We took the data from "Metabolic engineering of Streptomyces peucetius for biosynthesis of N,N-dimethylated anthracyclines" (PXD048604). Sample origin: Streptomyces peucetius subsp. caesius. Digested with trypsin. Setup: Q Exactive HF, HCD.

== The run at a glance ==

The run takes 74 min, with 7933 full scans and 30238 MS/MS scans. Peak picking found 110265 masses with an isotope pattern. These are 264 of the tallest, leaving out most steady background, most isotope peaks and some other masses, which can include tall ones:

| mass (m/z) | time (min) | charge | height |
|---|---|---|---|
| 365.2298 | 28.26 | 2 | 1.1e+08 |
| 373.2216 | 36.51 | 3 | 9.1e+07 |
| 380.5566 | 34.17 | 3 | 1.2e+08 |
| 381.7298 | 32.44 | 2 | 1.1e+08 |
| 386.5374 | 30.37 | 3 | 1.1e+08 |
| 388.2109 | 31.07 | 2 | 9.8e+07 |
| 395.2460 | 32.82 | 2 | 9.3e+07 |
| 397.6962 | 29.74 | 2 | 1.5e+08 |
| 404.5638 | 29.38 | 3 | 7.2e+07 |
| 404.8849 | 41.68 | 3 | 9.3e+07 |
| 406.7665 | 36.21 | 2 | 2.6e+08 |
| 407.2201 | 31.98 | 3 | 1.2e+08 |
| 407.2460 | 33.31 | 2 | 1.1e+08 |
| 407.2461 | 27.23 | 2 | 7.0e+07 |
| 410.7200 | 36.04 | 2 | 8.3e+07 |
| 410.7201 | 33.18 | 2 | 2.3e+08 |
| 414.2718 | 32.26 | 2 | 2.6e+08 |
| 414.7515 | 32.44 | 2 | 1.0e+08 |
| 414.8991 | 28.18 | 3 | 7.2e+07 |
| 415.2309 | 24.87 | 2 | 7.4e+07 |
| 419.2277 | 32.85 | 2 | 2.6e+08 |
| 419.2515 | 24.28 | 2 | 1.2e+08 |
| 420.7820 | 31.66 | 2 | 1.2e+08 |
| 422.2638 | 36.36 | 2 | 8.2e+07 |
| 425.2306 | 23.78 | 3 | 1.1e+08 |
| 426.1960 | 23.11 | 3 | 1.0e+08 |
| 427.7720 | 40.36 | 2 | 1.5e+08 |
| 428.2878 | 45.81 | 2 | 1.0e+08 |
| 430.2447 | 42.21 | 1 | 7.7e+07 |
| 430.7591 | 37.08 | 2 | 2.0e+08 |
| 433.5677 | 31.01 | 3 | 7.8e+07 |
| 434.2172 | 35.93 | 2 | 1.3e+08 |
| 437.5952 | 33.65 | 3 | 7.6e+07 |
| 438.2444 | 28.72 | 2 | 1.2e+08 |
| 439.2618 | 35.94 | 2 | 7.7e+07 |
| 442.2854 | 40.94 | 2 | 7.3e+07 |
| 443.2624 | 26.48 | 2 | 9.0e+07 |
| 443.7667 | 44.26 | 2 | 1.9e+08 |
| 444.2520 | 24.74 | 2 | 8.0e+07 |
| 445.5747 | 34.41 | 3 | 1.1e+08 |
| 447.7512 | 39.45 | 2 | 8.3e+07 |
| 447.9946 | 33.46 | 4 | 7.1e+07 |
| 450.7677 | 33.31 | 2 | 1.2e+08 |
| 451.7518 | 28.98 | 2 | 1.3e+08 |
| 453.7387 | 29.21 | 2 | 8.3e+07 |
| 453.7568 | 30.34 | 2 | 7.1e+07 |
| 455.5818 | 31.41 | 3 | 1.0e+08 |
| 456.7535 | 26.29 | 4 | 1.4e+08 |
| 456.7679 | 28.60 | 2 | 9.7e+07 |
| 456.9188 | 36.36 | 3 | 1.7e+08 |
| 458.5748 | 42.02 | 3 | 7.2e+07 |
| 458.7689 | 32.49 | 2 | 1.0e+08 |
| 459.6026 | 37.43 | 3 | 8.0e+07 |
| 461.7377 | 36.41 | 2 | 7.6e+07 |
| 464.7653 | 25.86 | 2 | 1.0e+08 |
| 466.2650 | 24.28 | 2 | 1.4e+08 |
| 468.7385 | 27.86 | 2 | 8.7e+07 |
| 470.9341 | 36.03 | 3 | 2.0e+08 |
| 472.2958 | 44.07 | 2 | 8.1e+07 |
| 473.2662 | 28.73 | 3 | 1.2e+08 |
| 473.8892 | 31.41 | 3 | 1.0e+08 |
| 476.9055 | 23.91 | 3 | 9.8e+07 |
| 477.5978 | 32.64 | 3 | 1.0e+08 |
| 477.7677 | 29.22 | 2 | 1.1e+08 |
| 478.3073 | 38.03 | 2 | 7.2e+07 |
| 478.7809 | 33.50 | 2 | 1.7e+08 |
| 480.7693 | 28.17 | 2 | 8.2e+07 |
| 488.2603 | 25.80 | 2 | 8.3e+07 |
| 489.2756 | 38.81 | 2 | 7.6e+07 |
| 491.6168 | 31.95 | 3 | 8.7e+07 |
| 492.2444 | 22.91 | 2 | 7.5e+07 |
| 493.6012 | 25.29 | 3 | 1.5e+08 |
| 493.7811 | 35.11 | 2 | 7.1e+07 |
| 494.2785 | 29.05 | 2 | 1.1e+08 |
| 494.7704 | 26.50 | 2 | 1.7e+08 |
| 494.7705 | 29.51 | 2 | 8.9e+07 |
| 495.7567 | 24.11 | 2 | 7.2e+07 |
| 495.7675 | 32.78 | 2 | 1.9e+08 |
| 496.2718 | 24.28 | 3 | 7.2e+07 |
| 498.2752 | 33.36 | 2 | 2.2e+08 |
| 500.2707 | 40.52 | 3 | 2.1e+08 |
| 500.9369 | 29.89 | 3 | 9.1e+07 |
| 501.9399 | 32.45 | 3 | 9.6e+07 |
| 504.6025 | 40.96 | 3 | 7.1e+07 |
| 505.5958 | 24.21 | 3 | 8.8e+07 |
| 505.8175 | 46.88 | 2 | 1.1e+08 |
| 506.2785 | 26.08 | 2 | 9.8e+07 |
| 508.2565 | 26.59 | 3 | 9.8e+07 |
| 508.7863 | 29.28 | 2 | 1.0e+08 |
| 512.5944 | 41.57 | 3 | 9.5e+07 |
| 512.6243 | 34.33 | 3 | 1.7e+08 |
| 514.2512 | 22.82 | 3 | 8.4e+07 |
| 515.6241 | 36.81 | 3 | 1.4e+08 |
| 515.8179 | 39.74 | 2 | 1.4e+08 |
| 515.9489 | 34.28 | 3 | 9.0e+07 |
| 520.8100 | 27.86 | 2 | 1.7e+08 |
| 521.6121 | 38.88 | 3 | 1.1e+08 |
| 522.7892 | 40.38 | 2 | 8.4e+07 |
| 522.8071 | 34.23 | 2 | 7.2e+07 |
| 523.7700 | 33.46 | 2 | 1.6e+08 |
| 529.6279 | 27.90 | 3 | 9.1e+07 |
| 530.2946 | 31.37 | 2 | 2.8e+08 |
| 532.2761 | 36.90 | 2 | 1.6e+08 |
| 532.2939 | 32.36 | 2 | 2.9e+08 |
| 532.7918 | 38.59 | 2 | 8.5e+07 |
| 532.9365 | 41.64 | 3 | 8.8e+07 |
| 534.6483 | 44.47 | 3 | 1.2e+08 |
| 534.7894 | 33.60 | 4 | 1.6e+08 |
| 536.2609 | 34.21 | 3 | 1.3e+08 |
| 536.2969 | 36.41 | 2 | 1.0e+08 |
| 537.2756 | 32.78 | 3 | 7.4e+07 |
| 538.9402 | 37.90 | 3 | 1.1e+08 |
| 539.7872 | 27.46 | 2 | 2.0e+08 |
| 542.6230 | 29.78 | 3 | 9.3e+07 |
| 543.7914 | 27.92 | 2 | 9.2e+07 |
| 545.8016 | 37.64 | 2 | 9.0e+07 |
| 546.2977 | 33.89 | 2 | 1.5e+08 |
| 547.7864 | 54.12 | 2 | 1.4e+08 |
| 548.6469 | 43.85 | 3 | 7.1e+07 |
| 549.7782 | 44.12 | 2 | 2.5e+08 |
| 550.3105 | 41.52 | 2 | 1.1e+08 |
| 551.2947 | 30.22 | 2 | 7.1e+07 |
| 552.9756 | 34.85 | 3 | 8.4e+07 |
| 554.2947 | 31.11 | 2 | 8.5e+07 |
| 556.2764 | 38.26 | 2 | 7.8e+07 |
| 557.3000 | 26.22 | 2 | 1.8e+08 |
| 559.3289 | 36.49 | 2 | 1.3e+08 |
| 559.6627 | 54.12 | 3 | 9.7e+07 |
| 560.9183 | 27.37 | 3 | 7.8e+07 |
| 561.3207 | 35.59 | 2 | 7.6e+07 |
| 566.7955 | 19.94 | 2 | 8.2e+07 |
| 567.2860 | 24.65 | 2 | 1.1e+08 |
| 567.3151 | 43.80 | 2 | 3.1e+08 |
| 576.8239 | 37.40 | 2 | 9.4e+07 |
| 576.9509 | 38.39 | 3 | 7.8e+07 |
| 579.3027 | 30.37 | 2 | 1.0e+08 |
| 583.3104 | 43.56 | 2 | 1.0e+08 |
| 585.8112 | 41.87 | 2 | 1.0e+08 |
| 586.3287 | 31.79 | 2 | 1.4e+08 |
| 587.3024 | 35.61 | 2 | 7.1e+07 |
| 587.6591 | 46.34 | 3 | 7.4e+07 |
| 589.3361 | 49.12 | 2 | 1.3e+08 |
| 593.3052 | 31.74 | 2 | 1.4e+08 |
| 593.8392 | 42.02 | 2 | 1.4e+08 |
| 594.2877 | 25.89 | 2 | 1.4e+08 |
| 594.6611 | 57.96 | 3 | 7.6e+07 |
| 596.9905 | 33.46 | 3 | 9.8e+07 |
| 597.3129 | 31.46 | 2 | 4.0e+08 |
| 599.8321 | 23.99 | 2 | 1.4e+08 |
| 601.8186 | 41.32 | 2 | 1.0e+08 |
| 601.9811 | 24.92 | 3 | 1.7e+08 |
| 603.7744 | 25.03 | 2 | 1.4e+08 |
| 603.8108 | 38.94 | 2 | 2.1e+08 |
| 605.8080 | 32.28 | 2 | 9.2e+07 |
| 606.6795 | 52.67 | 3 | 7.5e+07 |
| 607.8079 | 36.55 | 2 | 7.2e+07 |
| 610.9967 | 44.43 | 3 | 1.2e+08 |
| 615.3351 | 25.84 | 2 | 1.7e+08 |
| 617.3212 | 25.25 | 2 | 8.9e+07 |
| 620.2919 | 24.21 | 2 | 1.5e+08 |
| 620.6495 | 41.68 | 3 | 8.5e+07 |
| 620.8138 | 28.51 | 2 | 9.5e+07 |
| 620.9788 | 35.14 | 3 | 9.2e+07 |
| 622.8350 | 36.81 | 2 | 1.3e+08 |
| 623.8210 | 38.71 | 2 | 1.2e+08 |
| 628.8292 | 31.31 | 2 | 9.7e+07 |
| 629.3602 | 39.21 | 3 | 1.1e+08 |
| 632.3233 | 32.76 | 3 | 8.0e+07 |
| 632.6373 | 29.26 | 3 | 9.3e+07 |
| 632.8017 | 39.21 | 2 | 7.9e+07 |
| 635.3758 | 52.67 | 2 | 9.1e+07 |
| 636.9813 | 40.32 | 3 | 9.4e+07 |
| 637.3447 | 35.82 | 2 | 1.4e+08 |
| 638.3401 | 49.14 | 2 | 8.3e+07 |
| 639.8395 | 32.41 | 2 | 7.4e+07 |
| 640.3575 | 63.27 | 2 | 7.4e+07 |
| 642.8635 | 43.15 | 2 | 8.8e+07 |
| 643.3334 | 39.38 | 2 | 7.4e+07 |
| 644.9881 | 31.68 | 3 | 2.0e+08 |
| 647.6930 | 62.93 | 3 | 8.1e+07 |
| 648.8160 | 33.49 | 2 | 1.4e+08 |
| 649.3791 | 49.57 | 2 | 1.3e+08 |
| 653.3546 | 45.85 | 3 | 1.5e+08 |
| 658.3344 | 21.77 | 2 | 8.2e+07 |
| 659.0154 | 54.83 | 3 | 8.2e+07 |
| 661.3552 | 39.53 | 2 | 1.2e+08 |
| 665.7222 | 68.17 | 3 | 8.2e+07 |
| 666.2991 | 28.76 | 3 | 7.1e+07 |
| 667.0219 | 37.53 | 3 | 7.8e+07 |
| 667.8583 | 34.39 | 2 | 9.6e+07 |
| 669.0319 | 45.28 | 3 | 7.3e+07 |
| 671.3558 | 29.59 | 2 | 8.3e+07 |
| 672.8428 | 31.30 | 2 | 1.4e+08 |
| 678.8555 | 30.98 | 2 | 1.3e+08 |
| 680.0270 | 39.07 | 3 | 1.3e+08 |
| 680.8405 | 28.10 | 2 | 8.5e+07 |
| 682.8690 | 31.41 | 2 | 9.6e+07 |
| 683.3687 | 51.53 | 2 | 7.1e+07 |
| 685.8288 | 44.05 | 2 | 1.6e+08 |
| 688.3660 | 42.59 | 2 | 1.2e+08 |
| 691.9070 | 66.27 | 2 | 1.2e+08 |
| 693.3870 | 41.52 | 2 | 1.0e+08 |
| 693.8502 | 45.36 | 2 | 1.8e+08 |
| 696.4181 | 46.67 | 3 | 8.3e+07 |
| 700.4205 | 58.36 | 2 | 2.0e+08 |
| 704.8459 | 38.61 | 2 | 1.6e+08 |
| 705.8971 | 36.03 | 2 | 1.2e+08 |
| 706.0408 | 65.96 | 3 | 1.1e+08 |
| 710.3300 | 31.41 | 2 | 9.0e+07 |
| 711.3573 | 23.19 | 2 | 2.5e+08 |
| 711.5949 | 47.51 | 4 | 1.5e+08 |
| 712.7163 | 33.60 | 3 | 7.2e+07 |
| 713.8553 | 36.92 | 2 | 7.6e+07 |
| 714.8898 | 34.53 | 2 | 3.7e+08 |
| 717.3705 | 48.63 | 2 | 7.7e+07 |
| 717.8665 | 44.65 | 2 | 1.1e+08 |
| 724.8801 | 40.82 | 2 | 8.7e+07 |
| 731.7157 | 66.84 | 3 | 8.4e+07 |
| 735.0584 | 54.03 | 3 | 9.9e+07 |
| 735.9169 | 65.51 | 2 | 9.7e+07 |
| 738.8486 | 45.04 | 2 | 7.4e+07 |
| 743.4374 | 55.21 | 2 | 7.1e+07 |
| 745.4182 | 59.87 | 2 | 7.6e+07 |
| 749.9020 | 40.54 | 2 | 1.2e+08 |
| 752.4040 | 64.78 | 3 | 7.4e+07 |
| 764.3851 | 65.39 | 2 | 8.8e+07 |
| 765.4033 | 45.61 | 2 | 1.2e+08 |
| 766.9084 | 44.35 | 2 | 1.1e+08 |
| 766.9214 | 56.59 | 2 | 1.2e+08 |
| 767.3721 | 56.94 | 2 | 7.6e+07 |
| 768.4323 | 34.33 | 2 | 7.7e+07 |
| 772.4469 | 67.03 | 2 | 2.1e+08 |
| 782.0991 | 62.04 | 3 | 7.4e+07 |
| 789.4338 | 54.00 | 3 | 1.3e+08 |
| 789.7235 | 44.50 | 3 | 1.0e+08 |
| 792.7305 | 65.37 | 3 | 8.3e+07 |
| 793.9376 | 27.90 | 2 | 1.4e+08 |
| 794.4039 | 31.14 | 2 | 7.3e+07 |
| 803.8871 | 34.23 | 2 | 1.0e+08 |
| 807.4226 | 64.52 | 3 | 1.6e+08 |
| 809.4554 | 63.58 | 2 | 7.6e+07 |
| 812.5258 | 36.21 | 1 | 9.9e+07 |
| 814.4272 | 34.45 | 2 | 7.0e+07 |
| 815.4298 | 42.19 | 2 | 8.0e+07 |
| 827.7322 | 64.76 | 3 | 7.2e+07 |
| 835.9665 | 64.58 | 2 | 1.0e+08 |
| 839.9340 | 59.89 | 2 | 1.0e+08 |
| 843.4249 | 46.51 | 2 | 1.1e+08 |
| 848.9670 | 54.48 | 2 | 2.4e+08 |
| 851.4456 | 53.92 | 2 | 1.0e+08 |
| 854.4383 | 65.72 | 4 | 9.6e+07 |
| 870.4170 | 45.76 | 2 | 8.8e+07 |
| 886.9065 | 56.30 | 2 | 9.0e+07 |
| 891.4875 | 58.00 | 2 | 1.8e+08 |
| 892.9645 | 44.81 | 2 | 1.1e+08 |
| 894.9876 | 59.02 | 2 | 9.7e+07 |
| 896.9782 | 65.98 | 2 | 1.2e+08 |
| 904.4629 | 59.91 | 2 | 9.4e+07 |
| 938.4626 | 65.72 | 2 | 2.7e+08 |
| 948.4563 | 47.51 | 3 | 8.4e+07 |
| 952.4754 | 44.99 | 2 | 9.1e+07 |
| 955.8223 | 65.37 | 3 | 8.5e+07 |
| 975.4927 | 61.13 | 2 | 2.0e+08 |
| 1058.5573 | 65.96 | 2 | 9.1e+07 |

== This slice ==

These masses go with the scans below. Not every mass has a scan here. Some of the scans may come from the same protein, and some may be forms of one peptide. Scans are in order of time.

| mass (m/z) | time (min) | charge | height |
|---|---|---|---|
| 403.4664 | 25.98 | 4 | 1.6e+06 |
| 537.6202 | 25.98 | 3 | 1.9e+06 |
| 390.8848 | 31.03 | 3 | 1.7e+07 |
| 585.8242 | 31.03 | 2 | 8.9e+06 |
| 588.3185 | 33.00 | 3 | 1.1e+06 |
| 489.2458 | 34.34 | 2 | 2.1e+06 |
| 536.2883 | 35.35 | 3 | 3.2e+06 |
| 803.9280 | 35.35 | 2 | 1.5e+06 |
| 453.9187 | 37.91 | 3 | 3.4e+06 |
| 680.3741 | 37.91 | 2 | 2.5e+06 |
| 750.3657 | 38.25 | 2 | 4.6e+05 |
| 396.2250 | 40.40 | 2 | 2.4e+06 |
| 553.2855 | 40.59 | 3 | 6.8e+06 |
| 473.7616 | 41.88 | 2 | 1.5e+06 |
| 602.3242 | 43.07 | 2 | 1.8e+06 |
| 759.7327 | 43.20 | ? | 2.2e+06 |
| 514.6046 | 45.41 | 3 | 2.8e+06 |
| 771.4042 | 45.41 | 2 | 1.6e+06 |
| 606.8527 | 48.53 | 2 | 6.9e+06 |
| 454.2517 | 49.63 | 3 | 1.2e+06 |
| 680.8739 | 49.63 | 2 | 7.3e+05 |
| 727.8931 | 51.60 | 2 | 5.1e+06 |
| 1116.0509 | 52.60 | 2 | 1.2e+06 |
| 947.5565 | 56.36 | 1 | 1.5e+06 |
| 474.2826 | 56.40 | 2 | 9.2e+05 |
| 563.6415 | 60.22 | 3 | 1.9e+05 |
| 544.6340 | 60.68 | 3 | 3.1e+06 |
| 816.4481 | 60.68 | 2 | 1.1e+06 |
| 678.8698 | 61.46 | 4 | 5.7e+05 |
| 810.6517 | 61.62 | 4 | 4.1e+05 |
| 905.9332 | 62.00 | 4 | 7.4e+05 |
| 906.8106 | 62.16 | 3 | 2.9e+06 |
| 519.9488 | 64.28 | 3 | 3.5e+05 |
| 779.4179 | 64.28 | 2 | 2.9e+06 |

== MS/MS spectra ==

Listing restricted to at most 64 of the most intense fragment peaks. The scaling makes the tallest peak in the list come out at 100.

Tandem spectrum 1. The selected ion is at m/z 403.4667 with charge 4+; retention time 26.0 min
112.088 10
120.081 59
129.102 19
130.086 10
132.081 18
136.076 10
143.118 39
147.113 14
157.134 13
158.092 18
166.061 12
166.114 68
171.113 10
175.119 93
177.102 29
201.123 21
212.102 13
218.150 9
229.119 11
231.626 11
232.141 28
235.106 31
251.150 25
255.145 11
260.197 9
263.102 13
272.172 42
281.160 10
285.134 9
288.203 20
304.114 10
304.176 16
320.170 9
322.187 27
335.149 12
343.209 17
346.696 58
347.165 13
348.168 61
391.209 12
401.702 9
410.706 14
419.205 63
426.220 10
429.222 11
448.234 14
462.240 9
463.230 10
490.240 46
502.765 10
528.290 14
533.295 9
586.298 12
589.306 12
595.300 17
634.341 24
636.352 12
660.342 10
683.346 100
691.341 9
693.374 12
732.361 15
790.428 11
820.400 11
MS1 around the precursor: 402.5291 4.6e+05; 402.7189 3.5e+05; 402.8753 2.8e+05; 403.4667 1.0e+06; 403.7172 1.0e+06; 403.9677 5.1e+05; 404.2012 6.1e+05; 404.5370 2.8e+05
Potential peptides:
1. EVHAAVALHPNEAPR (prob. 0.99)
Peak identities: 112.088 = Imm-R-17, 143.118 = AV-28 internal, 158.092 = y1-17, 171.113 = AV internal, 175.119 = y1, 201.123 = a2, 212.102 = PN internal, 229.119 = b2, 251.150 = LH internal, 255.145 = y2-17, 272.172 = y2, 285.134 = y5-17(2+), 322.187 = ALH internal, 343.209 = y3, 348.168 = b3-18, 401.702 = y7-18(2+), 410.706 = y7(2+), 419.205 = b4-18, 490.240 = b5-18, 502.765 = y9(2+), 586.298 = y5, 589.306 = b6-18, 660.342 = b7-18, 683.346 = y6, 820.400 = y7

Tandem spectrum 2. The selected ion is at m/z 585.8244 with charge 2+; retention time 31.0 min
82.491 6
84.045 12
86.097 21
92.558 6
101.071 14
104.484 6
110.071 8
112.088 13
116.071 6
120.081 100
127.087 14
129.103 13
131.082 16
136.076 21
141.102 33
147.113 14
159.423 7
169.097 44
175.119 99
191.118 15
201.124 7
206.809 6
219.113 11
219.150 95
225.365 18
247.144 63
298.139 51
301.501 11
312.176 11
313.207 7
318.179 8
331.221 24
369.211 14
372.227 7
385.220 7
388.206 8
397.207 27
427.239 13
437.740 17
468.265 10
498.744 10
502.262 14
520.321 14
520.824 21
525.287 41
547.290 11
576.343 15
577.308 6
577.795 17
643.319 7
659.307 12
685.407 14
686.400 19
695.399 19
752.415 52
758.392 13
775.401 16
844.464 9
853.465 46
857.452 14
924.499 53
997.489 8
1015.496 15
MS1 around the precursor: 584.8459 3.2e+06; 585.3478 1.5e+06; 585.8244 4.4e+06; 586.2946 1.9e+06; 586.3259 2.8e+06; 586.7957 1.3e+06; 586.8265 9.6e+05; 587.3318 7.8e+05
Potential peptides:
1. VFATGGLGGVHR (prob. 0.99)
From: Pseudouridine-5'-phosphate glycosidase (psuG, A0ABY6I6C5)
Peak identities: 86.097 = Imm-L/I, 110.071 = Imm-H, 112.088 = Imm-R-17, 120.081 = Imm-F, 175.119 = y1, 191.118 = FA-28 internal, 219.113 = FA internal, 219.150 = a2, 247.144 = b2, 312.176 = y2, 318.179 = b3, 427.239 = y9(2+), 468.265 = y4, 525.287 = y5, 577.308 = precursor-17(2+), 695.399 = y7, 752.415 = y8, 853.465 = y9, 924.499 = y10

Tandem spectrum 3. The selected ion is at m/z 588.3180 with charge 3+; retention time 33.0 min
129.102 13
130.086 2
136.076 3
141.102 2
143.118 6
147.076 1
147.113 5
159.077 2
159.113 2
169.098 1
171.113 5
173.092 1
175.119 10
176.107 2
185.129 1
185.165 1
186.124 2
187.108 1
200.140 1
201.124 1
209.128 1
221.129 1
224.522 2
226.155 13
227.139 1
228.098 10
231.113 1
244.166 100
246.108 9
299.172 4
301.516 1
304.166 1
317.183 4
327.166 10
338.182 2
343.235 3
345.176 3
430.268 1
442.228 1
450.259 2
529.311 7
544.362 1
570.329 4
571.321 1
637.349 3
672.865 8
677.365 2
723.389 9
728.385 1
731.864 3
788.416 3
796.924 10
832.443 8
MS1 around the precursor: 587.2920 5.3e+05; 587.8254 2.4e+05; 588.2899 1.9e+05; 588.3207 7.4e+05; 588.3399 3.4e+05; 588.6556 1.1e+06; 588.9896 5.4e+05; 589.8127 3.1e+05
Potential peptides:
1. VAFTATDERVEAAVKR (prob. 0.90)
From: Succinyldiaminopimelate transaminase (dapC, A0ABY6IBH6)
Peak identities: 143.118 = a2, 171.113 = b2, 175.119 = y1, 529.311 = y9(2+), 544.362 = y5, 637.349 = y11(2+), 672.865 = y12(2+), 723.389 = y13(2+), 788.416 = y14-17(2+), 796.924 = y14(2+), 832.443 = y15(2+)

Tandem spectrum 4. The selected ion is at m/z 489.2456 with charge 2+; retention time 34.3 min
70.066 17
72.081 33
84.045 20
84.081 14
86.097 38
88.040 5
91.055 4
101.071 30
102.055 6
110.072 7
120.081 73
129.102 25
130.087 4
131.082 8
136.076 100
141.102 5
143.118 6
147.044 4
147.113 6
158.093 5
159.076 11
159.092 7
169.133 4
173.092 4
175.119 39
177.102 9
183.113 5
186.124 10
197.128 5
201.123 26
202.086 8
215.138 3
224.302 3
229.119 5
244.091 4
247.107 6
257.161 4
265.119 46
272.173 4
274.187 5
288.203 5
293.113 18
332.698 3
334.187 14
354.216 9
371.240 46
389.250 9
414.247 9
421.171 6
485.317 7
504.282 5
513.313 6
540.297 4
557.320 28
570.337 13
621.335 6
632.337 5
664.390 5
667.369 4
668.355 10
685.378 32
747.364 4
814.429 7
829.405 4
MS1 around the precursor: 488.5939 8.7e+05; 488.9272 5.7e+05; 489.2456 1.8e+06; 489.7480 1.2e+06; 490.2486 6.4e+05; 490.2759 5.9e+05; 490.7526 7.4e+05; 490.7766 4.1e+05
Potential peptides:
1. YEQWPVR (prob. 0.99)
Peak identities: 70.066 = Imm-P, 72.081 = Imm-V, 84.045 = Imm-E-18, 101.071 = Imm-Q, 102.055 = Imm-E, 136.076 = Imm-Y, 158.093 = y1-17, 159.092 = Imm-W, 169.133 = PV-28 internal, 175.119 = y1, 197.128 = PV internal, 257.161 = y2-17, 265.119 = a2, 274.187 = y2, 293.113 = b2, 354.216 = y3-17, 371.240 = y3, 421.171 = b3, 540.297 = y4-17, 557.320 = y4, 668.355 = y5-17, 685.378 = y5, 814.429 = y6
Likely also present: RVTGVGFDQDTLR (3+, m/z 488.59): 288.203 = y2, 389.250 = y3, 414.247 = b4, 513.313 = b5, 570.337 = b6, 632.337 = y5, 747.364 = y6

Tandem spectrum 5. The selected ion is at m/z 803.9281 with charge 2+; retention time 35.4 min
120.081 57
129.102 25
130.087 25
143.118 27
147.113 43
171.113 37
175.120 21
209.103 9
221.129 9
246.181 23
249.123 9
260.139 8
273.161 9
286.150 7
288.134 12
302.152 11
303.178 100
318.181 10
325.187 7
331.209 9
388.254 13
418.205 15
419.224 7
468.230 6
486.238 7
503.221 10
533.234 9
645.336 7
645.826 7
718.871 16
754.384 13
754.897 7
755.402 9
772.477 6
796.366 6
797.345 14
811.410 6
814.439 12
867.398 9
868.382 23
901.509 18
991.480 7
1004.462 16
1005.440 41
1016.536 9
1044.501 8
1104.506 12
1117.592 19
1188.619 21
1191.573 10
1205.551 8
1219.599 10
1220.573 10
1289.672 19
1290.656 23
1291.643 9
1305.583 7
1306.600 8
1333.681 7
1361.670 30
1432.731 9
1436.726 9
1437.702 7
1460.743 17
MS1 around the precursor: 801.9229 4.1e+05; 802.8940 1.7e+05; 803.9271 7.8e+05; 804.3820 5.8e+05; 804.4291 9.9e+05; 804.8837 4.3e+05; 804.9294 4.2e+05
Relative to scan 3, this peptide measures about 156.09 Da lighter. Recurring here: that scan's b2. Moved by the same mass, divided by the ion's charge: scan 3's y13(2+) to 645.336 (y12(2+) here), y14(2+) to 718.871 (y13(2+) here), y15(2+) to 754.384 (y14(2+) here).
Potential peptides:
1. VAFTATDERVEAAVK (prob. 0.99)
From: Succinyldiaminopimelate transaminase (dapC, A0ABY6IBH6)
Peak identities: 120.081 = Imm-F, 129.102 = y1-18, 130.087 = y1-17, 143.118 = a2, 147.113 = y1, 171.113 = b2, 221.129 = FT-28 internal, 246.181 = y2, 249.123 = FT internal, 286.150 = ER internal, 318.181 = b3, 388.254 = y4, 419.224 = b4, 645.336 = y12(2+), 645.826 = b12(2+), 718.871 = y13(2+), 754.384 = y14(2+), 772.477 = y7, 901.509 = y8, 991.480 = b9, 1016.536 = y9, 1117.592 = y10, 1188.619 = y11, 1219.599 = b11, 1289.672 = y12, 1290.656 = b12, 1333.681 = a13, 1361.670 = b13, 1436.726 = y13, 1460.743 = b14

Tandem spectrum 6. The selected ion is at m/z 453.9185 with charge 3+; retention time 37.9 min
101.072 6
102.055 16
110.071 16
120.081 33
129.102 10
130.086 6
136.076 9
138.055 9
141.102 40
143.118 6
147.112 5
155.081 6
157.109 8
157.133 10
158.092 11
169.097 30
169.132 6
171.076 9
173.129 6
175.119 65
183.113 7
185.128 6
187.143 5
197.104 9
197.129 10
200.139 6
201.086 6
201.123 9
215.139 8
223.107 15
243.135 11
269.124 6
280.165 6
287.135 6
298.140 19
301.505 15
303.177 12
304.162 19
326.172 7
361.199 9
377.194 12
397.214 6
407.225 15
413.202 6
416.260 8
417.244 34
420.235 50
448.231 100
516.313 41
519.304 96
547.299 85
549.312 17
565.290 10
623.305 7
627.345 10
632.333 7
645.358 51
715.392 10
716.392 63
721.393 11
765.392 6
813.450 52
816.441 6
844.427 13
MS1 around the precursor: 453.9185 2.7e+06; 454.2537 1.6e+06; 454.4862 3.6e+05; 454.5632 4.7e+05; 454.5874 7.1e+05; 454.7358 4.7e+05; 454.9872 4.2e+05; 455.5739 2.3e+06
Potential peptides:
1. RGYAVPAEVLER (prob. 0.99)
From: Tryptophan 2,3-dioxygenase (kynA, A0ABY6I8Y1)
Peak identities: 102.055 = Imm-E, 136.076 = Imm-Y, 141.102 = PA-28 internal, 157.109 = y1-18, 158.092 = y1-17, 169.097 = PA internal, 169.132 = VP-28 internal, 175.119 = y1, 197.104 = b2-17, 197.129 = VP internal, 201.086 = AE internal, 215.139 = LE-28 internal, 243.135 = LE internal, 287.135 = y2-17, 298.140 = PAE internal, 304.162 = y2, 377.194 = b3, 407.225 = y7(2+), 417.244 = y3, 420.235 = a4, 448.231 = b4, 516.313 = y4, 519.304 = a5, 547.299 = b5, 565.290 = y10-17(2+), 627.345 = y5-18, 645.358 = y5, 715.392 = b7, 716.392 = y6, 813.450 = y7, 816.441 = a8, 844.427 = b8

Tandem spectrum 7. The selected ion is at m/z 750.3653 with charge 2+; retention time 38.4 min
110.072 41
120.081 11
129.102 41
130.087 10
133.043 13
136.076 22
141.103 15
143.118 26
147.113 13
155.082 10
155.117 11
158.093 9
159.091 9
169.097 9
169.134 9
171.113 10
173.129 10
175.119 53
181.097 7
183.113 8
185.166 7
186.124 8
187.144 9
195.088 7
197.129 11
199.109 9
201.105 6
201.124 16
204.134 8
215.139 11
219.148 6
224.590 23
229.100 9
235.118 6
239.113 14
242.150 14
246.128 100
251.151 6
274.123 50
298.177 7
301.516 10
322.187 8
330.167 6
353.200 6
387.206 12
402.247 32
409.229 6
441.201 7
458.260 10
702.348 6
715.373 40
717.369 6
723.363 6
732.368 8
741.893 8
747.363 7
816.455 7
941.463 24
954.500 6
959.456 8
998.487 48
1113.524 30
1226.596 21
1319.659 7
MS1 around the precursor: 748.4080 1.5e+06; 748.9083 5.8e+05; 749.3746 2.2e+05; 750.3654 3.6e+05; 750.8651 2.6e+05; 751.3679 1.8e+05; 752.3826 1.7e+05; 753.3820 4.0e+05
Potential peptides:
1. C(+57.02)LLDGPEPTDGVAR (prob. 0.99)
Peak identities: 133.043 = a1, 143.118 = VA-28 internal, 155.082 = GP internal, 158.093 = y1-17, 171.113 = VA internal, 175.119 = y1, 181.097 = PT-18 internal, 199.109 = PT internal, 246.128 = a2, 274.123 = b2, 387.206 = b3, 402.247 = y4, 715.373 = y7, 941.463 = y9, 998.487 = y10, 1113.524 = y11, 1226.596 = y12

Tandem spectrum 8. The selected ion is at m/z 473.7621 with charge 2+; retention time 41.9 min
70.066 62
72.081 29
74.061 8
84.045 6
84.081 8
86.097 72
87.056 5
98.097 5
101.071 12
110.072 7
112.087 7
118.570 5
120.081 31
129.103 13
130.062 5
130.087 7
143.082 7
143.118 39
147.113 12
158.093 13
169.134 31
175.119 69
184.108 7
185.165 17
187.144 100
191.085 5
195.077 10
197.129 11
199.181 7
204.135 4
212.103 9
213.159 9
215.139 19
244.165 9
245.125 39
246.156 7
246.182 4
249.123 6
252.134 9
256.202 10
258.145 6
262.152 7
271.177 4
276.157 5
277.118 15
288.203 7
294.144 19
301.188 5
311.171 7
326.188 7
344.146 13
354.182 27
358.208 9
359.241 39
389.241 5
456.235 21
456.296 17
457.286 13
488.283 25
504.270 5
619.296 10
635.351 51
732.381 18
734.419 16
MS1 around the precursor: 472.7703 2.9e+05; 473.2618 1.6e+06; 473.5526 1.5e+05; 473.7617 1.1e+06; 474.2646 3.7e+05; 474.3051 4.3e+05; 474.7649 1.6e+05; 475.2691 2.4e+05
Potential peptides:
1. TLIDDLEK (prob. 0.90)
From: Elongation factor G-like protein EF-G2 (OGH68_06285, A0ABY6IHC0)
Peak identities: 74.061 = a1, 84.045 = Imm-E-18, 84.081 = Imm-K-17, 86.097 = Imm-L/I, 129.103 = y1-18, 130.087 = y1-17, 147.113 = y1, 187.144 = a2, 197.129 = b2-18, 215.139 = b2, 258.145 = y2-18, 276.157 = y2, 344.146 = IDD internal, 389.241 = y3, 504.270 = y4, 619.296 = y5, 732.381 = y6

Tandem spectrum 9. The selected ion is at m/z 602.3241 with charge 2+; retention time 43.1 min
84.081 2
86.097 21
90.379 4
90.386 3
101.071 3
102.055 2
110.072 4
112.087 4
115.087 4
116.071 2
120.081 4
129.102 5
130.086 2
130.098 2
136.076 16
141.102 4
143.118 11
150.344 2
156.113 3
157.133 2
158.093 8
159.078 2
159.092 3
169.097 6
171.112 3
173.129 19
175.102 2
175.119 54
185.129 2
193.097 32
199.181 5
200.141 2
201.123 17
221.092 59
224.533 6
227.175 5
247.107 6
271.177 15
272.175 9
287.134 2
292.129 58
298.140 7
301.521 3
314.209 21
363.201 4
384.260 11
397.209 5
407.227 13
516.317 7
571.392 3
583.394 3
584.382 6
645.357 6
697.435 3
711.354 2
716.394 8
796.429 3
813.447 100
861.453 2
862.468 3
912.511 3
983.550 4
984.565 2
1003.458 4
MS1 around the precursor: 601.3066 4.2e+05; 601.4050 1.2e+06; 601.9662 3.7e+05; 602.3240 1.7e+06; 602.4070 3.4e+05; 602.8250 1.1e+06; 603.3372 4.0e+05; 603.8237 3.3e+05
Against scan 6, the neutral mass is about 156.10 Da lighter. The peaks in common include scan 6's y1, y4, y5, y6, y7 and y7(2+). Shifted by that mass: that scan's b3 to 221.092 (b2 here), b4 to 292.129 (b3 here).
Potential peptides:
1. GYAVPAEVLER (prob. 0.99)
From: Tryptophan 2,3-dioxygenase (kynA, A0ABY6I8Y1)
Peak identities: 86.097 = Imm-L/I, 102.055 = Imm-E, 112.087 = Imm-R-17, 136.076 = Imm-Y, 141.102 = PA-28 internal, 143.118 = AV-28 internal, 158.093 = y1-17, 169.097 = PA internal, 171.112 = AV internal, 175.119 = y1, 193.097 = a2, 221.092 = b2, 287.134 = y2-17, 292.129 = b3, 298.140 = PAE internal, 397.209 = VPAE internal, 407.227 = y7(2+), 516.317 = y4, 645.357 = y5, 716.394 = y6, 813.447 = y7, 912.511 = y8, 983.550 = y9

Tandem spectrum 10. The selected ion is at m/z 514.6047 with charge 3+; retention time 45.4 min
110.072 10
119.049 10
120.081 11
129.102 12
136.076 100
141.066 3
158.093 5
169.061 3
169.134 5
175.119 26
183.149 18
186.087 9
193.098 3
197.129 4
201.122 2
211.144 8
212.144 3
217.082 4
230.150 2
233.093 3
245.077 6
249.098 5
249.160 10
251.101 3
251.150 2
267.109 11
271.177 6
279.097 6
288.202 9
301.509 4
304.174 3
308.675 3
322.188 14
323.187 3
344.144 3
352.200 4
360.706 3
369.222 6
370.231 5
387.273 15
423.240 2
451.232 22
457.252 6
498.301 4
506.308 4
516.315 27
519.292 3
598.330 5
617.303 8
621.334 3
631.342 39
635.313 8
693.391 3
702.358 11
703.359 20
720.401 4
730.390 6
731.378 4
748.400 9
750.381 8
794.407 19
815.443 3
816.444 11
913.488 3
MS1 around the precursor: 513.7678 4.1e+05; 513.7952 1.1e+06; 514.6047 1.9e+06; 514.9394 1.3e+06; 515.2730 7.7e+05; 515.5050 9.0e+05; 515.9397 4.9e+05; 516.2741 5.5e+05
Potential peptides:
1. ALHEPSLYDEVLR (prob. 0.99)
From: Tryptophan 2,3-dioxygenase (kynA, A0ABY6I8Y1)
Peak identities: 110.072 = Imm-H, 136.076 = Imm-Y, 158.093 = y1-17, 175.119 = y1, 201.122 = SL internal, 217.082 = DE-28 internal, 245.077 = DE internal, 249.098 = HE-18 internal, 251.101 = YD-28 internal, 251.150 = LH internal, 267.109 = HE internal, 271.177 = y2-17, 279.097 = YD internal, 288.202 = y2, 304.174 = b3-18, 322.188 = b3, 344.144 = DEV internal, 387.273 = y3, 451.232 = b4, 498.301 = y4-18, 516.315 = y4, 617.303 = b6-18, 631.342 = y5, 635.313 = b6, 720.401 = a7, 730.390 = b7-18, 748.400 = b7, 794.407 = y6

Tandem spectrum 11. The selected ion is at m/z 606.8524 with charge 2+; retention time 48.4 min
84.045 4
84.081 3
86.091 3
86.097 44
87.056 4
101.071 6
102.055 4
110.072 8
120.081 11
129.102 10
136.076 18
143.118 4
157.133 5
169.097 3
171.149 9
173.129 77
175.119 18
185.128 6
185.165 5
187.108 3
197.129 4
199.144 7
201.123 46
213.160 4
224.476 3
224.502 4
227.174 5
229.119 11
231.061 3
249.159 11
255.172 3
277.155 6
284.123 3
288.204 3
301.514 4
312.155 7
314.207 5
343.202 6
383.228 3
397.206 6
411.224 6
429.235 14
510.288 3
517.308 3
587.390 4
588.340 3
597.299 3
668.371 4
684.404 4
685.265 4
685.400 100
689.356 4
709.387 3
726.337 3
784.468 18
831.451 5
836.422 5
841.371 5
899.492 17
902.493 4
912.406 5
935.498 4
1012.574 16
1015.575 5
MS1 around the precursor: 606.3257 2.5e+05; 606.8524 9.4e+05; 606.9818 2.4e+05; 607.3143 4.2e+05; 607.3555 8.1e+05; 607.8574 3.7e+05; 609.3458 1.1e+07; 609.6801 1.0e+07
Potential peptides:
1. SILDVPATLQR (prob. 0.99)
From: Pseudouridine-5'-phosphate glycosidase (psuG, A0ABY6I6C5)
Peak identities: 84.045 = Imm-Q-17, 86.097 = Imm-L/I, 101.071 = Imm-Q, 169.097 = PA internal, 173.129 = a2, 175.119 = y1, 197.129 = VP internal, 201.123 = b2, 227.174 = IL internal, 229.119 = LD internal, 312.155 = DVP internal, 314.207 = b3, 343.202 = y6(2+), 383.228 = PATL internal, 411.224 = b4-18, 429.235 = b4, 510.288 = b5-18, 517.308 = y4, 588.340 = y5, 668.371 = y6-17, 685.400 = y6, 784.468 = y7, 899.492 = y8, 1012.574 = y9
Likely also present: LAGGVPVDVVADETTGYR (3+, m/z 606.98): 185.128 = b2, 597.299 = y5, 709.387 = b8, 726.337 = y6, 841.371 = y7, 912.406 = y8

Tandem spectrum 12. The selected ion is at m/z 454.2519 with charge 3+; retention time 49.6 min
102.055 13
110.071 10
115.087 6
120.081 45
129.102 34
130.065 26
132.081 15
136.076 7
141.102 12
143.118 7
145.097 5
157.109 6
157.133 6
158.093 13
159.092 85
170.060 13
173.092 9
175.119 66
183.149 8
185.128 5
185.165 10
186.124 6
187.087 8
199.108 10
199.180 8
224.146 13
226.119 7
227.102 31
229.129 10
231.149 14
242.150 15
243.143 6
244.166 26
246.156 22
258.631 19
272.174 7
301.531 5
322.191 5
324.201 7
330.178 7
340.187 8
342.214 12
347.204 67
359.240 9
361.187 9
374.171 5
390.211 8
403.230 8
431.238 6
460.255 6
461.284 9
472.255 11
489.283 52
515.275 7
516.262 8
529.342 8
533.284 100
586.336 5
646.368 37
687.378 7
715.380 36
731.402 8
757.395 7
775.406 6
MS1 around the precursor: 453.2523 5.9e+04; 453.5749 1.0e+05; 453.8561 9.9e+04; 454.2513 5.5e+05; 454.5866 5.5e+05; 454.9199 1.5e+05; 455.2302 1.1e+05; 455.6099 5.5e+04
Potential peptides:
1. KNVFPELWTAR (prob. 0.99)
From: Tryptophan 2,3-dioxygenase (kynA, A0ABY6I8Y1)
Peak identities: 102.055 = Imm-E, 120.081 = Imm-F, 145.097 = TA-28 internal, 157.109 = y1-18, 158.093 = y1-17, 159.092 = Imm-W, 173.092 = TA internal, 175.119 = y1, 199.108 = PE-28 internal, 226.119 = b2-17, 227.102 = PE internal, 229.129 = y2-17, 243.143 = b2, 246.156 = y2, 258.631 = y4-17(2+), 324.201 = b3-18, 330.178 = y3-17, 340.187 = PEL internal, 342.214 = b3, 347.204 = y3, 361.187 = NVF internal, 374.171 = FPE internal, 461.284 = a4, 472.255 = b4-17, 489.283 = b4, 515.275 = y4-18, 516.262 = y4-17, 533.284 = y4, 586.336 = b5, 646.368 = y5, 687.378 = a6, 715.380 = b6, 757.395 = y6-18, 775.406 = y6

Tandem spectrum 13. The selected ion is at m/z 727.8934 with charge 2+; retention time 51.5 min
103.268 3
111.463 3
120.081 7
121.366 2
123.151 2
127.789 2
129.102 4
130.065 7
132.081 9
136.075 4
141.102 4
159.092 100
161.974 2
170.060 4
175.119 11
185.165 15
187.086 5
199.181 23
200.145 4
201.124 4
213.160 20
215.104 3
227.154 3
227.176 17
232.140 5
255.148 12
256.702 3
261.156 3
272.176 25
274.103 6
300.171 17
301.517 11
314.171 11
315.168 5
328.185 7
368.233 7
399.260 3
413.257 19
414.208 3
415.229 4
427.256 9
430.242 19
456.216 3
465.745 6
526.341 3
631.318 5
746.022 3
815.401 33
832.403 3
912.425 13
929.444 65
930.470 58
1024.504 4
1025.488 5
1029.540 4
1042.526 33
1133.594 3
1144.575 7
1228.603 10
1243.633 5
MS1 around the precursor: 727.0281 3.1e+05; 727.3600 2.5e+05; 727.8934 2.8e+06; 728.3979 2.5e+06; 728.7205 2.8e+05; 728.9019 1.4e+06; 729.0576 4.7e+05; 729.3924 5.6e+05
Potential peptides:
1. LLWLNSPSNPTGR (prob. 0.99)
From: Succinyldiaminopimelate transaminase (dapC, A0ABY6IBH6)
Peak identities: 159.092 = Imm-W, 175.119 = y1, 199.181 = a2, 227.176 = b2, 232.140 = y2, 272.176 = LW-28 internal, 300.171 = LW internal, 315.168 = LNS internal, 413.257 = b3, 430.242 = y4, 456.216 = y9-18(2+), 526.341 = b4, 631.318 = y6, 815.401 = y8, 912.425 = y9-17, 929.444 = y9, 1024.504 = y10-18, 1025.488 = y10-17, 1042.526 = y10, 1228.603 = y11

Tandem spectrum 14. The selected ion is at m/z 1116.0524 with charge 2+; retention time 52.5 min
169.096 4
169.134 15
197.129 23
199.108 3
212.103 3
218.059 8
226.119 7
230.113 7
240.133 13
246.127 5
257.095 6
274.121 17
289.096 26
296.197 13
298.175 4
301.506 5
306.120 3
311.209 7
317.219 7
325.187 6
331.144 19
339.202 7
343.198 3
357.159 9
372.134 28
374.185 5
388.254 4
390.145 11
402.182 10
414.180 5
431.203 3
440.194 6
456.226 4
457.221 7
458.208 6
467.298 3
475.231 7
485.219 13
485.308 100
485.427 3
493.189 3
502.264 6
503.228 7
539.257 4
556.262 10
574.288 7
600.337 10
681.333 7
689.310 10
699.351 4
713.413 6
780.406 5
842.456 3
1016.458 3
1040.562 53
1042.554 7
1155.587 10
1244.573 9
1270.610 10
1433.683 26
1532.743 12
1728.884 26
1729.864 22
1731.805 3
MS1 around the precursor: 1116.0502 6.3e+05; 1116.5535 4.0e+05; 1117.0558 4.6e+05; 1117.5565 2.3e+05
Potential peptides:
1. LC(+57.02)GATPVVYDDPTELDPAGLK (prob. 0.99)
From: Succinyldiaminopimelate transaminase (dapC, A0ABY6IBH6)
Peak identities: 169.096 = PA internal, 169.134 = PV-28 internal, 197.129 = PV internal, 199.108 = TP internal, 212.103 = GAT-18 internal, 218.059 = C(+57.02)G internal, 226.119 = PAG internal, 230.113 = GAT internal, 246.127 = a2, 274.121 = b2, 289.096 = C(+57.02)GA internal, 296.197 = PVV internal, 298.175 = TPV internal, 317.219 = y3, 331.144 = b3, 339.202 = PAGL internal, 374.185 = a4, 388.254 = y4, 390.145 = C(+57.02)GAT internal, 402.182 = b4, 475.231 = a5, 485.219 = b5-18, 485.308 = y5, 493.189 = VYDD internal, 503.228 = b5, 556.262 = PTELD internal, 574.288 = PVVYD internal, 600.337 = y6, 681.333 = b7-18, 689.310 = PVVYDD internal, 699.351 = b7, 713.413 = y7, 780.406 = b8-18, 842.456 = y8, 1040.562 = y10, 1155.587 = y11, 1270.610 = y12, 1433.683 = y13, 1532.743 = y14, 1728.884 = y16

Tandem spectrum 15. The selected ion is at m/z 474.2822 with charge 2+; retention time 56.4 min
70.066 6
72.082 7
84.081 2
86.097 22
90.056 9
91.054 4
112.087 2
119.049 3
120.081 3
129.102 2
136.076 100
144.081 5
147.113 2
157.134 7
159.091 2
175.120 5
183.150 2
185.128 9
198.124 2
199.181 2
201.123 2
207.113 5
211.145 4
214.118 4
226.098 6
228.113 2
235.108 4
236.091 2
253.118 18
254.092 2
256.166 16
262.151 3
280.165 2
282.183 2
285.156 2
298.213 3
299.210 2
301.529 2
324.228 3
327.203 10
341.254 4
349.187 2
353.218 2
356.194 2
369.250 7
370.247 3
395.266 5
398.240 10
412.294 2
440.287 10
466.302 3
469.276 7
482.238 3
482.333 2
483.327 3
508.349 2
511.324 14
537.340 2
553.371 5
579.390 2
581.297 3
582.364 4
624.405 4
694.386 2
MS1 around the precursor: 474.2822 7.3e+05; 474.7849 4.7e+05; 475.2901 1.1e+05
Potential peptides:
1. LAALIAAAYA (prob. 0.99)
From: Pseudouridine-5'-phosphate glycosidase (psuG, A0ABY6I6C5)
Peak identities: 86.097 = Imm-L/I, 90.056 = y1, 136.076 = Imm-Y, 157.134 = a2, 185.128 = b2, 214.118 = AAA internal, 235.108 = y2-18, 253.118 = y2, 256.166 = b3, 298.213 = ALI internal, 327.203 = IAAA internal, 341.254 = a4, 369.250 = b4, 482.333 = b5, 553.371 = b6, 624.405 = b7

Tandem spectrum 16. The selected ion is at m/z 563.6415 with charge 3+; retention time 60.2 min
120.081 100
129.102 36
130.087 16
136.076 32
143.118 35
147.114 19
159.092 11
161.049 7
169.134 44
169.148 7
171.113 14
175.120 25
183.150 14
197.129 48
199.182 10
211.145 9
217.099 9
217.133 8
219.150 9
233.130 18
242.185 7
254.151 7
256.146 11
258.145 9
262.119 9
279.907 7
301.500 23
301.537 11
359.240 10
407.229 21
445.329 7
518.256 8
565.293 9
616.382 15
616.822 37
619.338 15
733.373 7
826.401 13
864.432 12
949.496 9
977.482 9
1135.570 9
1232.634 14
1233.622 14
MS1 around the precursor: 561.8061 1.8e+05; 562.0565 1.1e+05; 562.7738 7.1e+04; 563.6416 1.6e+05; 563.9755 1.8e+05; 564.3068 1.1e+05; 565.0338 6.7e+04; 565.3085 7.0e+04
Potential peptides:
1. LPVFPWDK(+57.02)LEPYK (prob. 0.60)
2. LPVFPWD(+57.02)KLEPYK (prob. 0.10)
3. something else (prob. 0.30)
From: Succinyldiaminopimelate transaminase (dapC, A0ABY6IBH6), if the peptide is right
Peak identities, assuming the first: 120.081 = Imm-F, 129.102 = y1-18, 130.087 = y1-17, 136.076 = Imm-Y, 147.114 = y1, 159.092 = Imm-W, 183.150 = a2, 211.145 = b2, 407.229 = y3, 518.256 = y4-18, 616.822 = y9(2+), 949.496 = y7, 1135.570 = y8, 1232.634 = y9

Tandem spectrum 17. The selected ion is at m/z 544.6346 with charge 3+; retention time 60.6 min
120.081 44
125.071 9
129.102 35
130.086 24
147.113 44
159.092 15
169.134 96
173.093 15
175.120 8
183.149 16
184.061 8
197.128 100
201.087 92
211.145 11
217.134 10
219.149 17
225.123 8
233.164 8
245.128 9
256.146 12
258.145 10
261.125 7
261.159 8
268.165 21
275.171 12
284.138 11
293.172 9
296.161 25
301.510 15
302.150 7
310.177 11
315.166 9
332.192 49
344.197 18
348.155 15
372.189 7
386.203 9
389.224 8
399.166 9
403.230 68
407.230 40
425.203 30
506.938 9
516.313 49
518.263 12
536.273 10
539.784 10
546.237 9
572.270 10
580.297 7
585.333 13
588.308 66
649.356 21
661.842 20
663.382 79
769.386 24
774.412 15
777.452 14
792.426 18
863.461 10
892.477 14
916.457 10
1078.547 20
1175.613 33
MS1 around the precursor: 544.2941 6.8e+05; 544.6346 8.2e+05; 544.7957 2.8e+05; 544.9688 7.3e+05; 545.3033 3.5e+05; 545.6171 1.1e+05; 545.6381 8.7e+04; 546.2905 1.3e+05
Potential peptides:
1. LPVFPWDKLEPYK (prob. 0.99)
From: Succinyldiaminopimelate transaminase (dapC, A0ABY6IBH6)
Peak identities: 120.081 = Imm-F, 129.102 = y1-18, 130.086 = y1-17, 147.113 = y1, 159.092 = Imm-W, 183.149 = a2, 211.145 = b2, 310.177 = y2, 344.197 = PVF internal, 389.224 = y6(2+), 399.166 = PWD internal, 407.230 = y3, 506.938 = y12(3+), 518.263 = y4-18, 536.273 = y4, 539.784 = y8(2+), 546.237 = FPWD internal, 588.308 = y9(2+), 649.356 = y5, 661.842 = y10(2+), 769.386 = PWDKLE internal, 777.452 = y6, 892.477 = y7, 1078.547 = y8, 1175.613 = y9

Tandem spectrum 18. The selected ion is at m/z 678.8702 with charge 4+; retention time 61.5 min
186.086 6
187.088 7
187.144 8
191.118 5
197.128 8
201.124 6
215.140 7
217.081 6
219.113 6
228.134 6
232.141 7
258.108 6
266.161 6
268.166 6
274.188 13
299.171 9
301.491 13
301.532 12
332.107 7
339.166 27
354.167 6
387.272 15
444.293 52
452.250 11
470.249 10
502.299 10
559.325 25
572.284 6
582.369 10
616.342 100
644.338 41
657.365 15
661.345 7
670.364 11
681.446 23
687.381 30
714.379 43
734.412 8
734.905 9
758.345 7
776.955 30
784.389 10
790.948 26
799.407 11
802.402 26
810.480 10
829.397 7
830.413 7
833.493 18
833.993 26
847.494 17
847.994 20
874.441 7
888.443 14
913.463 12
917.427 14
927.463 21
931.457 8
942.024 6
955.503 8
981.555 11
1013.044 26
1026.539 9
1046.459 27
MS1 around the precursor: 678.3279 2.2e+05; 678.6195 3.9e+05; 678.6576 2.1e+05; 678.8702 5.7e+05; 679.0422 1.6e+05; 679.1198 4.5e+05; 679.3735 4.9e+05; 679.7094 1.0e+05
Potential peptides:
1. SRTGLEWTILRPGILTDDAGN(+0.98)GLVR with an M+1 precursor (prob. 0.90)
Peak identities: 187.144 = TI-28 internal, 197.128 = TI-18 internal, 215.140 = TI internal, 217.081 = TD internal, 268.166 = PGI internal, 274.188 = y2, 332.107 = TDD internal, 387.272 = y3, 444.293 = y4, 559.325 = y5, 616.342 = y6, 644.338 = b6, 657.365 = b11(2+), 670.364 = y7-17, 687.381 = y7, 734.412 = b13(2+), 784.389 = y8-18, 790.948 = b14(2+), 802.402 = y8, 830.413 = b7, 847.494 = b15(2+), 847.994 = b15(2+) iso1, 913.463 = b8-18, 917.427 = y9, 931.457 = b8, 1013.044 = b18(2+), 1026.539 = b9-18

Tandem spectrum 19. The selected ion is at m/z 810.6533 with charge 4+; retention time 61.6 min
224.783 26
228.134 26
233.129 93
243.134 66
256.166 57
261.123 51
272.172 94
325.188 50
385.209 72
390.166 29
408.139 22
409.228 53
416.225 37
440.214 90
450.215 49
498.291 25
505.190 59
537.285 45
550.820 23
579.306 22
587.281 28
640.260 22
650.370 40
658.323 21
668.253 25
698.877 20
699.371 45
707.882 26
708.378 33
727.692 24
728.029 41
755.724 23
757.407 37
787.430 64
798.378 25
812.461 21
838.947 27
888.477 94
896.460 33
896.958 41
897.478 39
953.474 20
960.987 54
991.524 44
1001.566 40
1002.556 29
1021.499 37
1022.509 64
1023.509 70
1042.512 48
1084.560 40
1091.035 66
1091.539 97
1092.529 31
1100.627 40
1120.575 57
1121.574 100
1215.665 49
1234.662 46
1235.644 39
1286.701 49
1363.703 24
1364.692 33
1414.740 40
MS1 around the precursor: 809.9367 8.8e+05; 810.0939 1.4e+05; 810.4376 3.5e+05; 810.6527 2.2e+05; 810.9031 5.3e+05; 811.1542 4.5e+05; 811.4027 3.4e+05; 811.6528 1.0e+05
Potential peptides:
1. AAPNLDFAGTTPYEDYVQADVLTHLQHPR (prob. 0.99)
From: Tryptophan 2,3-dioxygenase (kynA, A0ABY6I8Y1)
Peak identities: 272.172 = y2, 325.188 = PNL internal, 390.166 = PYE internal, 408.139 = YED internal, 409.228 = y3, 440.214 = PNLD internal, 505.190 = PYED internal, 537.285 = y4, 550.820 = y9(2+), 587.281 = PNLDF internal, 650.370 = y5, 658.323 = PNLDFA internal, 668.253 = PYEDY internal, 698.877 = y12-18(2+), 699.371 = y12-17(2+), 707.882 = y12(2+), 708.378 = y12(2+) iso1, 727.692 = y18(3+), 728.029 = y18(3+) iso1, 757.407 = y13(2+), 787.430 = y6, 838.947 = y14(2+), 888.477 = y7, 896.460 = y15(2+), 896.958 = y15(2+) iso1, 960.987 = y16(2+), 1001.566 = y8, 1022.509 = b28(3+), 1042.512 = y17(2+), 1091.035 = y18(2+), 1091.539 = y18(2+) iso1, 1100.627 = y9, 1215.665 = y10, 1286.701 = y11, 1414.740 = y12

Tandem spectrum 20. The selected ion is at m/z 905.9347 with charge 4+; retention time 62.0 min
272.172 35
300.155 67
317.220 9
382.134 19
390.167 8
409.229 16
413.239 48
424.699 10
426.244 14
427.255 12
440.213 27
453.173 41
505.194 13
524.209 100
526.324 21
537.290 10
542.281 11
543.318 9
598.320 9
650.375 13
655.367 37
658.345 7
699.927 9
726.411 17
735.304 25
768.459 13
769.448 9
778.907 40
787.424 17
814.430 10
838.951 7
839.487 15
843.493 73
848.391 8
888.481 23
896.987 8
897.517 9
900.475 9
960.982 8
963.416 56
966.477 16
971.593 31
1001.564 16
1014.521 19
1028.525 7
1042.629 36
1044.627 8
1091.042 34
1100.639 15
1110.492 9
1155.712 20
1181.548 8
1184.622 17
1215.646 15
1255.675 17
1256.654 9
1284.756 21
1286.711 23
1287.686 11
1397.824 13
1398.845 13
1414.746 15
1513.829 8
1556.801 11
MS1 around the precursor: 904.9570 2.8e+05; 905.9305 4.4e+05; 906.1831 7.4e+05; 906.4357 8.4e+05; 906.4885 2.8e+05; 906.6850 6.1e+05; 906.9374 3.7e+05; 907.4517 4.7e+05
Relative to scan 19, this peptide measures about 381.13 Da heavier. Shared peaks include scan 19's y8, y9, y10, y11, y12, y14(2+), y16(2+) and y18(2+).
Potential peptides:
1. (+42.01)-SHDAAPNLDFAGTTPYEDYVQADVLTHLQHPR (prob. 0.99)
From: Tryptophan 2,3-dioxygenase (kynA, A0ABY6I8Y1)
Peak identities: 272.172 = y2, 300.155 = TTP internal, 382.134 = b3, 390.167 = PYE internal, 409.229 = y3, 424.699 = b8(2+), 440.213 = PNLD internal, 453.173 = b4, 505.194 = PYED internal, 524.209 = b5, 537.290 = y4, 650.375 = y5, 735.304 = b7, 787.424 = y6, 838.951 = y14(2+), 848.391 = b8, 888.481 = y7, 960.982 = y16(2+), 963.416 = b9, 1001.564 = y8, 1091.042 = y18(2+), 1100.639 = y9, 1110.492 = b10, 1215.646 = y10, 1286.711 = y11, 1414.746 = y12, 1513.829 = y13
Likely also present: AIAPGFAGINLEDISAPR (2+, m/z 906.49): 900.475 = y8, 1014.521 = y9, 1184.622 = y11, 1556.801 = y15

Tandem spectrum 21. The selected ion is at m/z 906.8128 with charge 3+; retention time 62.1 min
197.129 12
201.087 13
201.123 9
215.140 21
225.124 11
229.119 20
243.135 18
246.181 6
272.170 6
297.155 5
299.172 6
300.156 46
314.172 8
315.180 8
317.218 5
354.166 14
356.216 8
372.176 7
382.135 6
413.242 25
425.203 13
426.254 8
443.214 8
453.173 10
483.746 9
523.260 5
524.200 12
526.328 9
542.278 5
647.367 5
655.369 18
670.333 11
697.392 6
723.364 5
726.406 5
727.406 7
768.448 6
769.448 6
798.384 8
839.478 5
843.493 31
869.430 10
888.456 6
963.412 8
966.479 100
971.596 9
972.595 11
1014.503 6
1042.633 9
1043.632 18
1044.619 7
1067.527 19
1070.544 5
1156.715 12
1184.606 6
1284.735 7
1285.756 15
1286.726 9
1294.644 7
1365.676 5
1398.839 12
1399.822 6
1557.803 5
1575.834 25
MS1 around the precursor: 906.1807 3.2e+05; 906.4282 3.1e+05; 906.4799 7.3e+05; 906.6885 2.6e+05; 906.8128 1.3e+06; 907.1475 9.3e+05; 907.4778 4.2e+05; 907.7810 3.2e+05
Potential peptides:
1. ELEALNASWKPIANLTPAQFNAYR with an M+1 precursor (prob. 0.99)
From: Tryptophan 2,3-dioxygenase (kynA, A0ABY6I8Y1)
Peak identities: 201.087 = EA internal, 215.140 = a2, 225.124 = b2-18, 243.135 = b2, 297.155 = PAQ internal, 299.172 = ALN internal, 314.172 = LEA internal, 315.180 = WK internal, 354.166 = b3-18, 372.176 = b3, 425.203 = b4-18, 443.214 = b4, 483.746 = y8(2+), 523.260 = y4, 670.333 = b6, 723.364 = b7-18, 798.384 = y6, 869.430 = y7, 966.479 = y8, 1014.503 = b9, 1067.527 = y9, 1294.644 = y11, 1365.676 = y12, 1557.803 = y14-18, 1575.834 = y14

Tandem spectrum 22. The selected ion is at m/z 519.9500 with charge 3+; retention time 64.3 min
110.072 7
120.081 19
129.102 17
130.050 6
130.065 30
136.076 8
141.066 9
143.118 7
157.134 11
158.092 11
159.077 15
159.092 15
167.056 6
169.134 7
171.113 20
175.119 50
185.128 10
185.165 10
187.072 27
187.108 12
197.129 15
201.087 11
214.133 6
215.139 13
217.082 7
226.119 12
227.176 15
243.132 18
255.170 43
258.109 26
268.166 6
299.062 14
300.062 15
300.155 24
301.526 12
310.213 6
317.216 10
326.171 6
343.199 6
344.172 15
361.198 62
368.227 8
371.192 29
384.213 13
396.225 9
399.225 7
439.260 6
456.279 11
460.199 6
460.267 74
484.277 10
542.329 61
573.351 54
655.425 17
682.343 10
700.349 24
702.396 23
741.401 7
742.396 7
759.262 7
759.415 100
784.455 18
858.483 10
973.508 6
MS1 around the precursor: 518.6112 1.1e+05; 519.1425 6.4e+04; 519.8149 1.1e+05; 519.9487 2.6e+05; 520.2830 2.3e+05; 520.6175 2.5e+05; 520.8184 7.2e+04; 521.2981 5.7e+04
Potential peptides:
1. LGEALTDVGELVWR (prob. 0.99)
From: Tryptophan 2,3-dioxygenase (kynA, A0ABY6I8Y1)
Peak identities: 143.118 = a2, 157.134 = AL-28 internal, 158.092 = y1-17, 159.077 = GE-28 internal, 159.092 = Imm-W, 171.113 = b2, 175.119 = y1, 185.128 = AL internal, 187.072 = GE internal, 197.129 = LT-18 internal, 201.087 = EA internal, 215.139 = LT internal, 217.082 = TD internal, 243.132 = EL internal, 258.109 = GEA internal, 300.155 = b3, 343.199 = a4, 344.172 = y2-17, 361.198 = y2, 371.192 = b4, 399.225 = VGEL internal, 456.279 = a5, 460.267 = y3, 484.277 = b5, 573.351 = y4, 682.343 = b7-18, 700.349 = b7, 702.396 = y5, 741.401 = y6-18, 759.415 = y6, 858.483 = y7, 973.508 = y8

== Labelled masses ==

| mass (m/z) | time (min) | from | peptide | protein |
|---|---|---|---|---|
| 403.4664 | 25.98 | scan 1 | EVHAAVALHPNEAPR | - |
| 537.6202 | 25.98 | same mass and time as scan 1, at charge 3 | EVHAAVALHPNEAPR | - |
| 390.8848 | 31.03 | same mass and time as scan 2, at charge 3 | VFATGGLGGVHR | psuG |
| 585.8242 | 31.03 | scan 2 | VFATGGLGGVHR | psuG |
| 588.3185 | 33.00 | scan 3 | VAFTATDERVEAAVKR | dapC |
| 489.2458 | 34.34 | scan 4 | YEQWPVR | - |
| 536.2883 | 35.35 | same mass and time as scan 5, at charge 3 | VAFTATDERVEAAVK | dapC |
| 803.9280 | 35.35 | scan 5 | VAFTATDERVEAAVK | dapC |
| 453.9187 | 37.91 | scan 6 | RGYAVPAEVLER | kynA |
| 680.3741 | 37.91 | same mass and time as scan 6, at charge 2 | RGYAVPAEVLER | kynA |
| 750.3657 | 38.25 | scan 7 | C(+57.02)LLDGPEPTDGVAR | - |
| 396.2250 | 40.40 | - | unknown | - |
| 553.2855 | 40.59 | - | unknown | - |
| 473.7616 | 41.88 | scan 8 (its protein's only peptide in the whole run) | TLIDDLEK | Elongation factor G-like protein EF-G2 (A0ABY6IHC0) (rests on one peptide) |
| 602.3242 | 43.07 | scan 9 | GYAVPAEVLER | kynA |
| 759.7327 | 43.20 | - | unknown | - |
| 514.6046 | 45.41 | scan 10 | ALHEPSLYDEVLR | kynA |
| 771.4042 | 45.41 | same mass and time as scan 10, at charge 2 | ALHEPSLYDEVLR | kynA |
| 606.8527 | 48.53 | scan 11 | SILDVPATLQR | psuG |
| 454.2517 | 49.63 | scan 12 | KNVFPELWTAR | kynA |
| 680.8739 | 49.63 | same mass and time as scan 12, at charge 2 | KNVFPELWTAR | kynA |
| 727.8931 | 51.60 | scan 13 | LLWLNSPSNPTGR | dapC |
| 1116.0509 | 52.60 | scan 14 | LC(+57.02)GATPVVYDDPTELDPAGLK | dapC |
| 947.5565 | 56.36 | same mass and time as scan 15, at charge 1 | LAALIAAAYA | psuG |
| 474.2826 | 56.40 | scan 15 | LAALIAAAYA | psuG |
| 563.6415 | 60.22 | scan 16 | LPVFPWDK(+57.02)LEPYK (uncertain) | dapC, if the peptide is right |
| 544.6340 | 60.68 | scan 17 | LPVFPWDKLEPYK | dapC |
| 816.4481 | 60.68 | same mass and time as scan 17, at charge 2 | LPVFPWDKLEPYK | dapC |
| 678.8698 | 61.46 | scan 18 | SRTGLEWTILRPGILTDDAGN(+0.98)GLVR with an M+1 precursor | - |
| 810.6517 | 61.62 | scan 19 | AAPNLDFAGTTPYEDYVQADVLTHLQHPR | kynA |
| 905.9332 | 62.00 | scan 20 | (+42.01)-SHDAAPNLDFAGTTPYEDYVQADVLTHLQHPR | kynA |
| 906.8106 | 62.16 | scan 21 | ELEALNASWKPIANLTPAQFNAYR with an M+1 precursor | kynA |
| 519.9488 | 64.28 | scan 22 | LGEALTDVGELVWR | kynA |
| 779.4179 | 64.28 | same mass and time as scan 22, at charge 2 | LGEALTDVGELVWR | kynA |

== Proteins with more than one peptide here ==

- Scans 2, 11 and 15: 3 peptides of Pseudouridine-5'-phosphate glycosidase (psuG, A0ABY6I6C5). These scans cover residues 121-132, 161-171 and 294-303 of its 303 residues.
- Scans 3, 5, 13, 14 and 17: 5 peptides of Succinyldiaminopimelate transaminase (dapC, A0ABY6IBH6). These scans cover residues 8-20, 131-164 and 347-362 of its 368 residues. Scan 16 may belong here too.
- Scans 6, 9, 10, 12, 19, 20, 21 and 22: 8 peptides of Tryptophan 2,3-dioxygenase (kynA, A0ABY6I8Y1). These scans cover residues 2-33, 85-108, 153-165, 170-181, 212-225 and 259-269 of its 272 residues.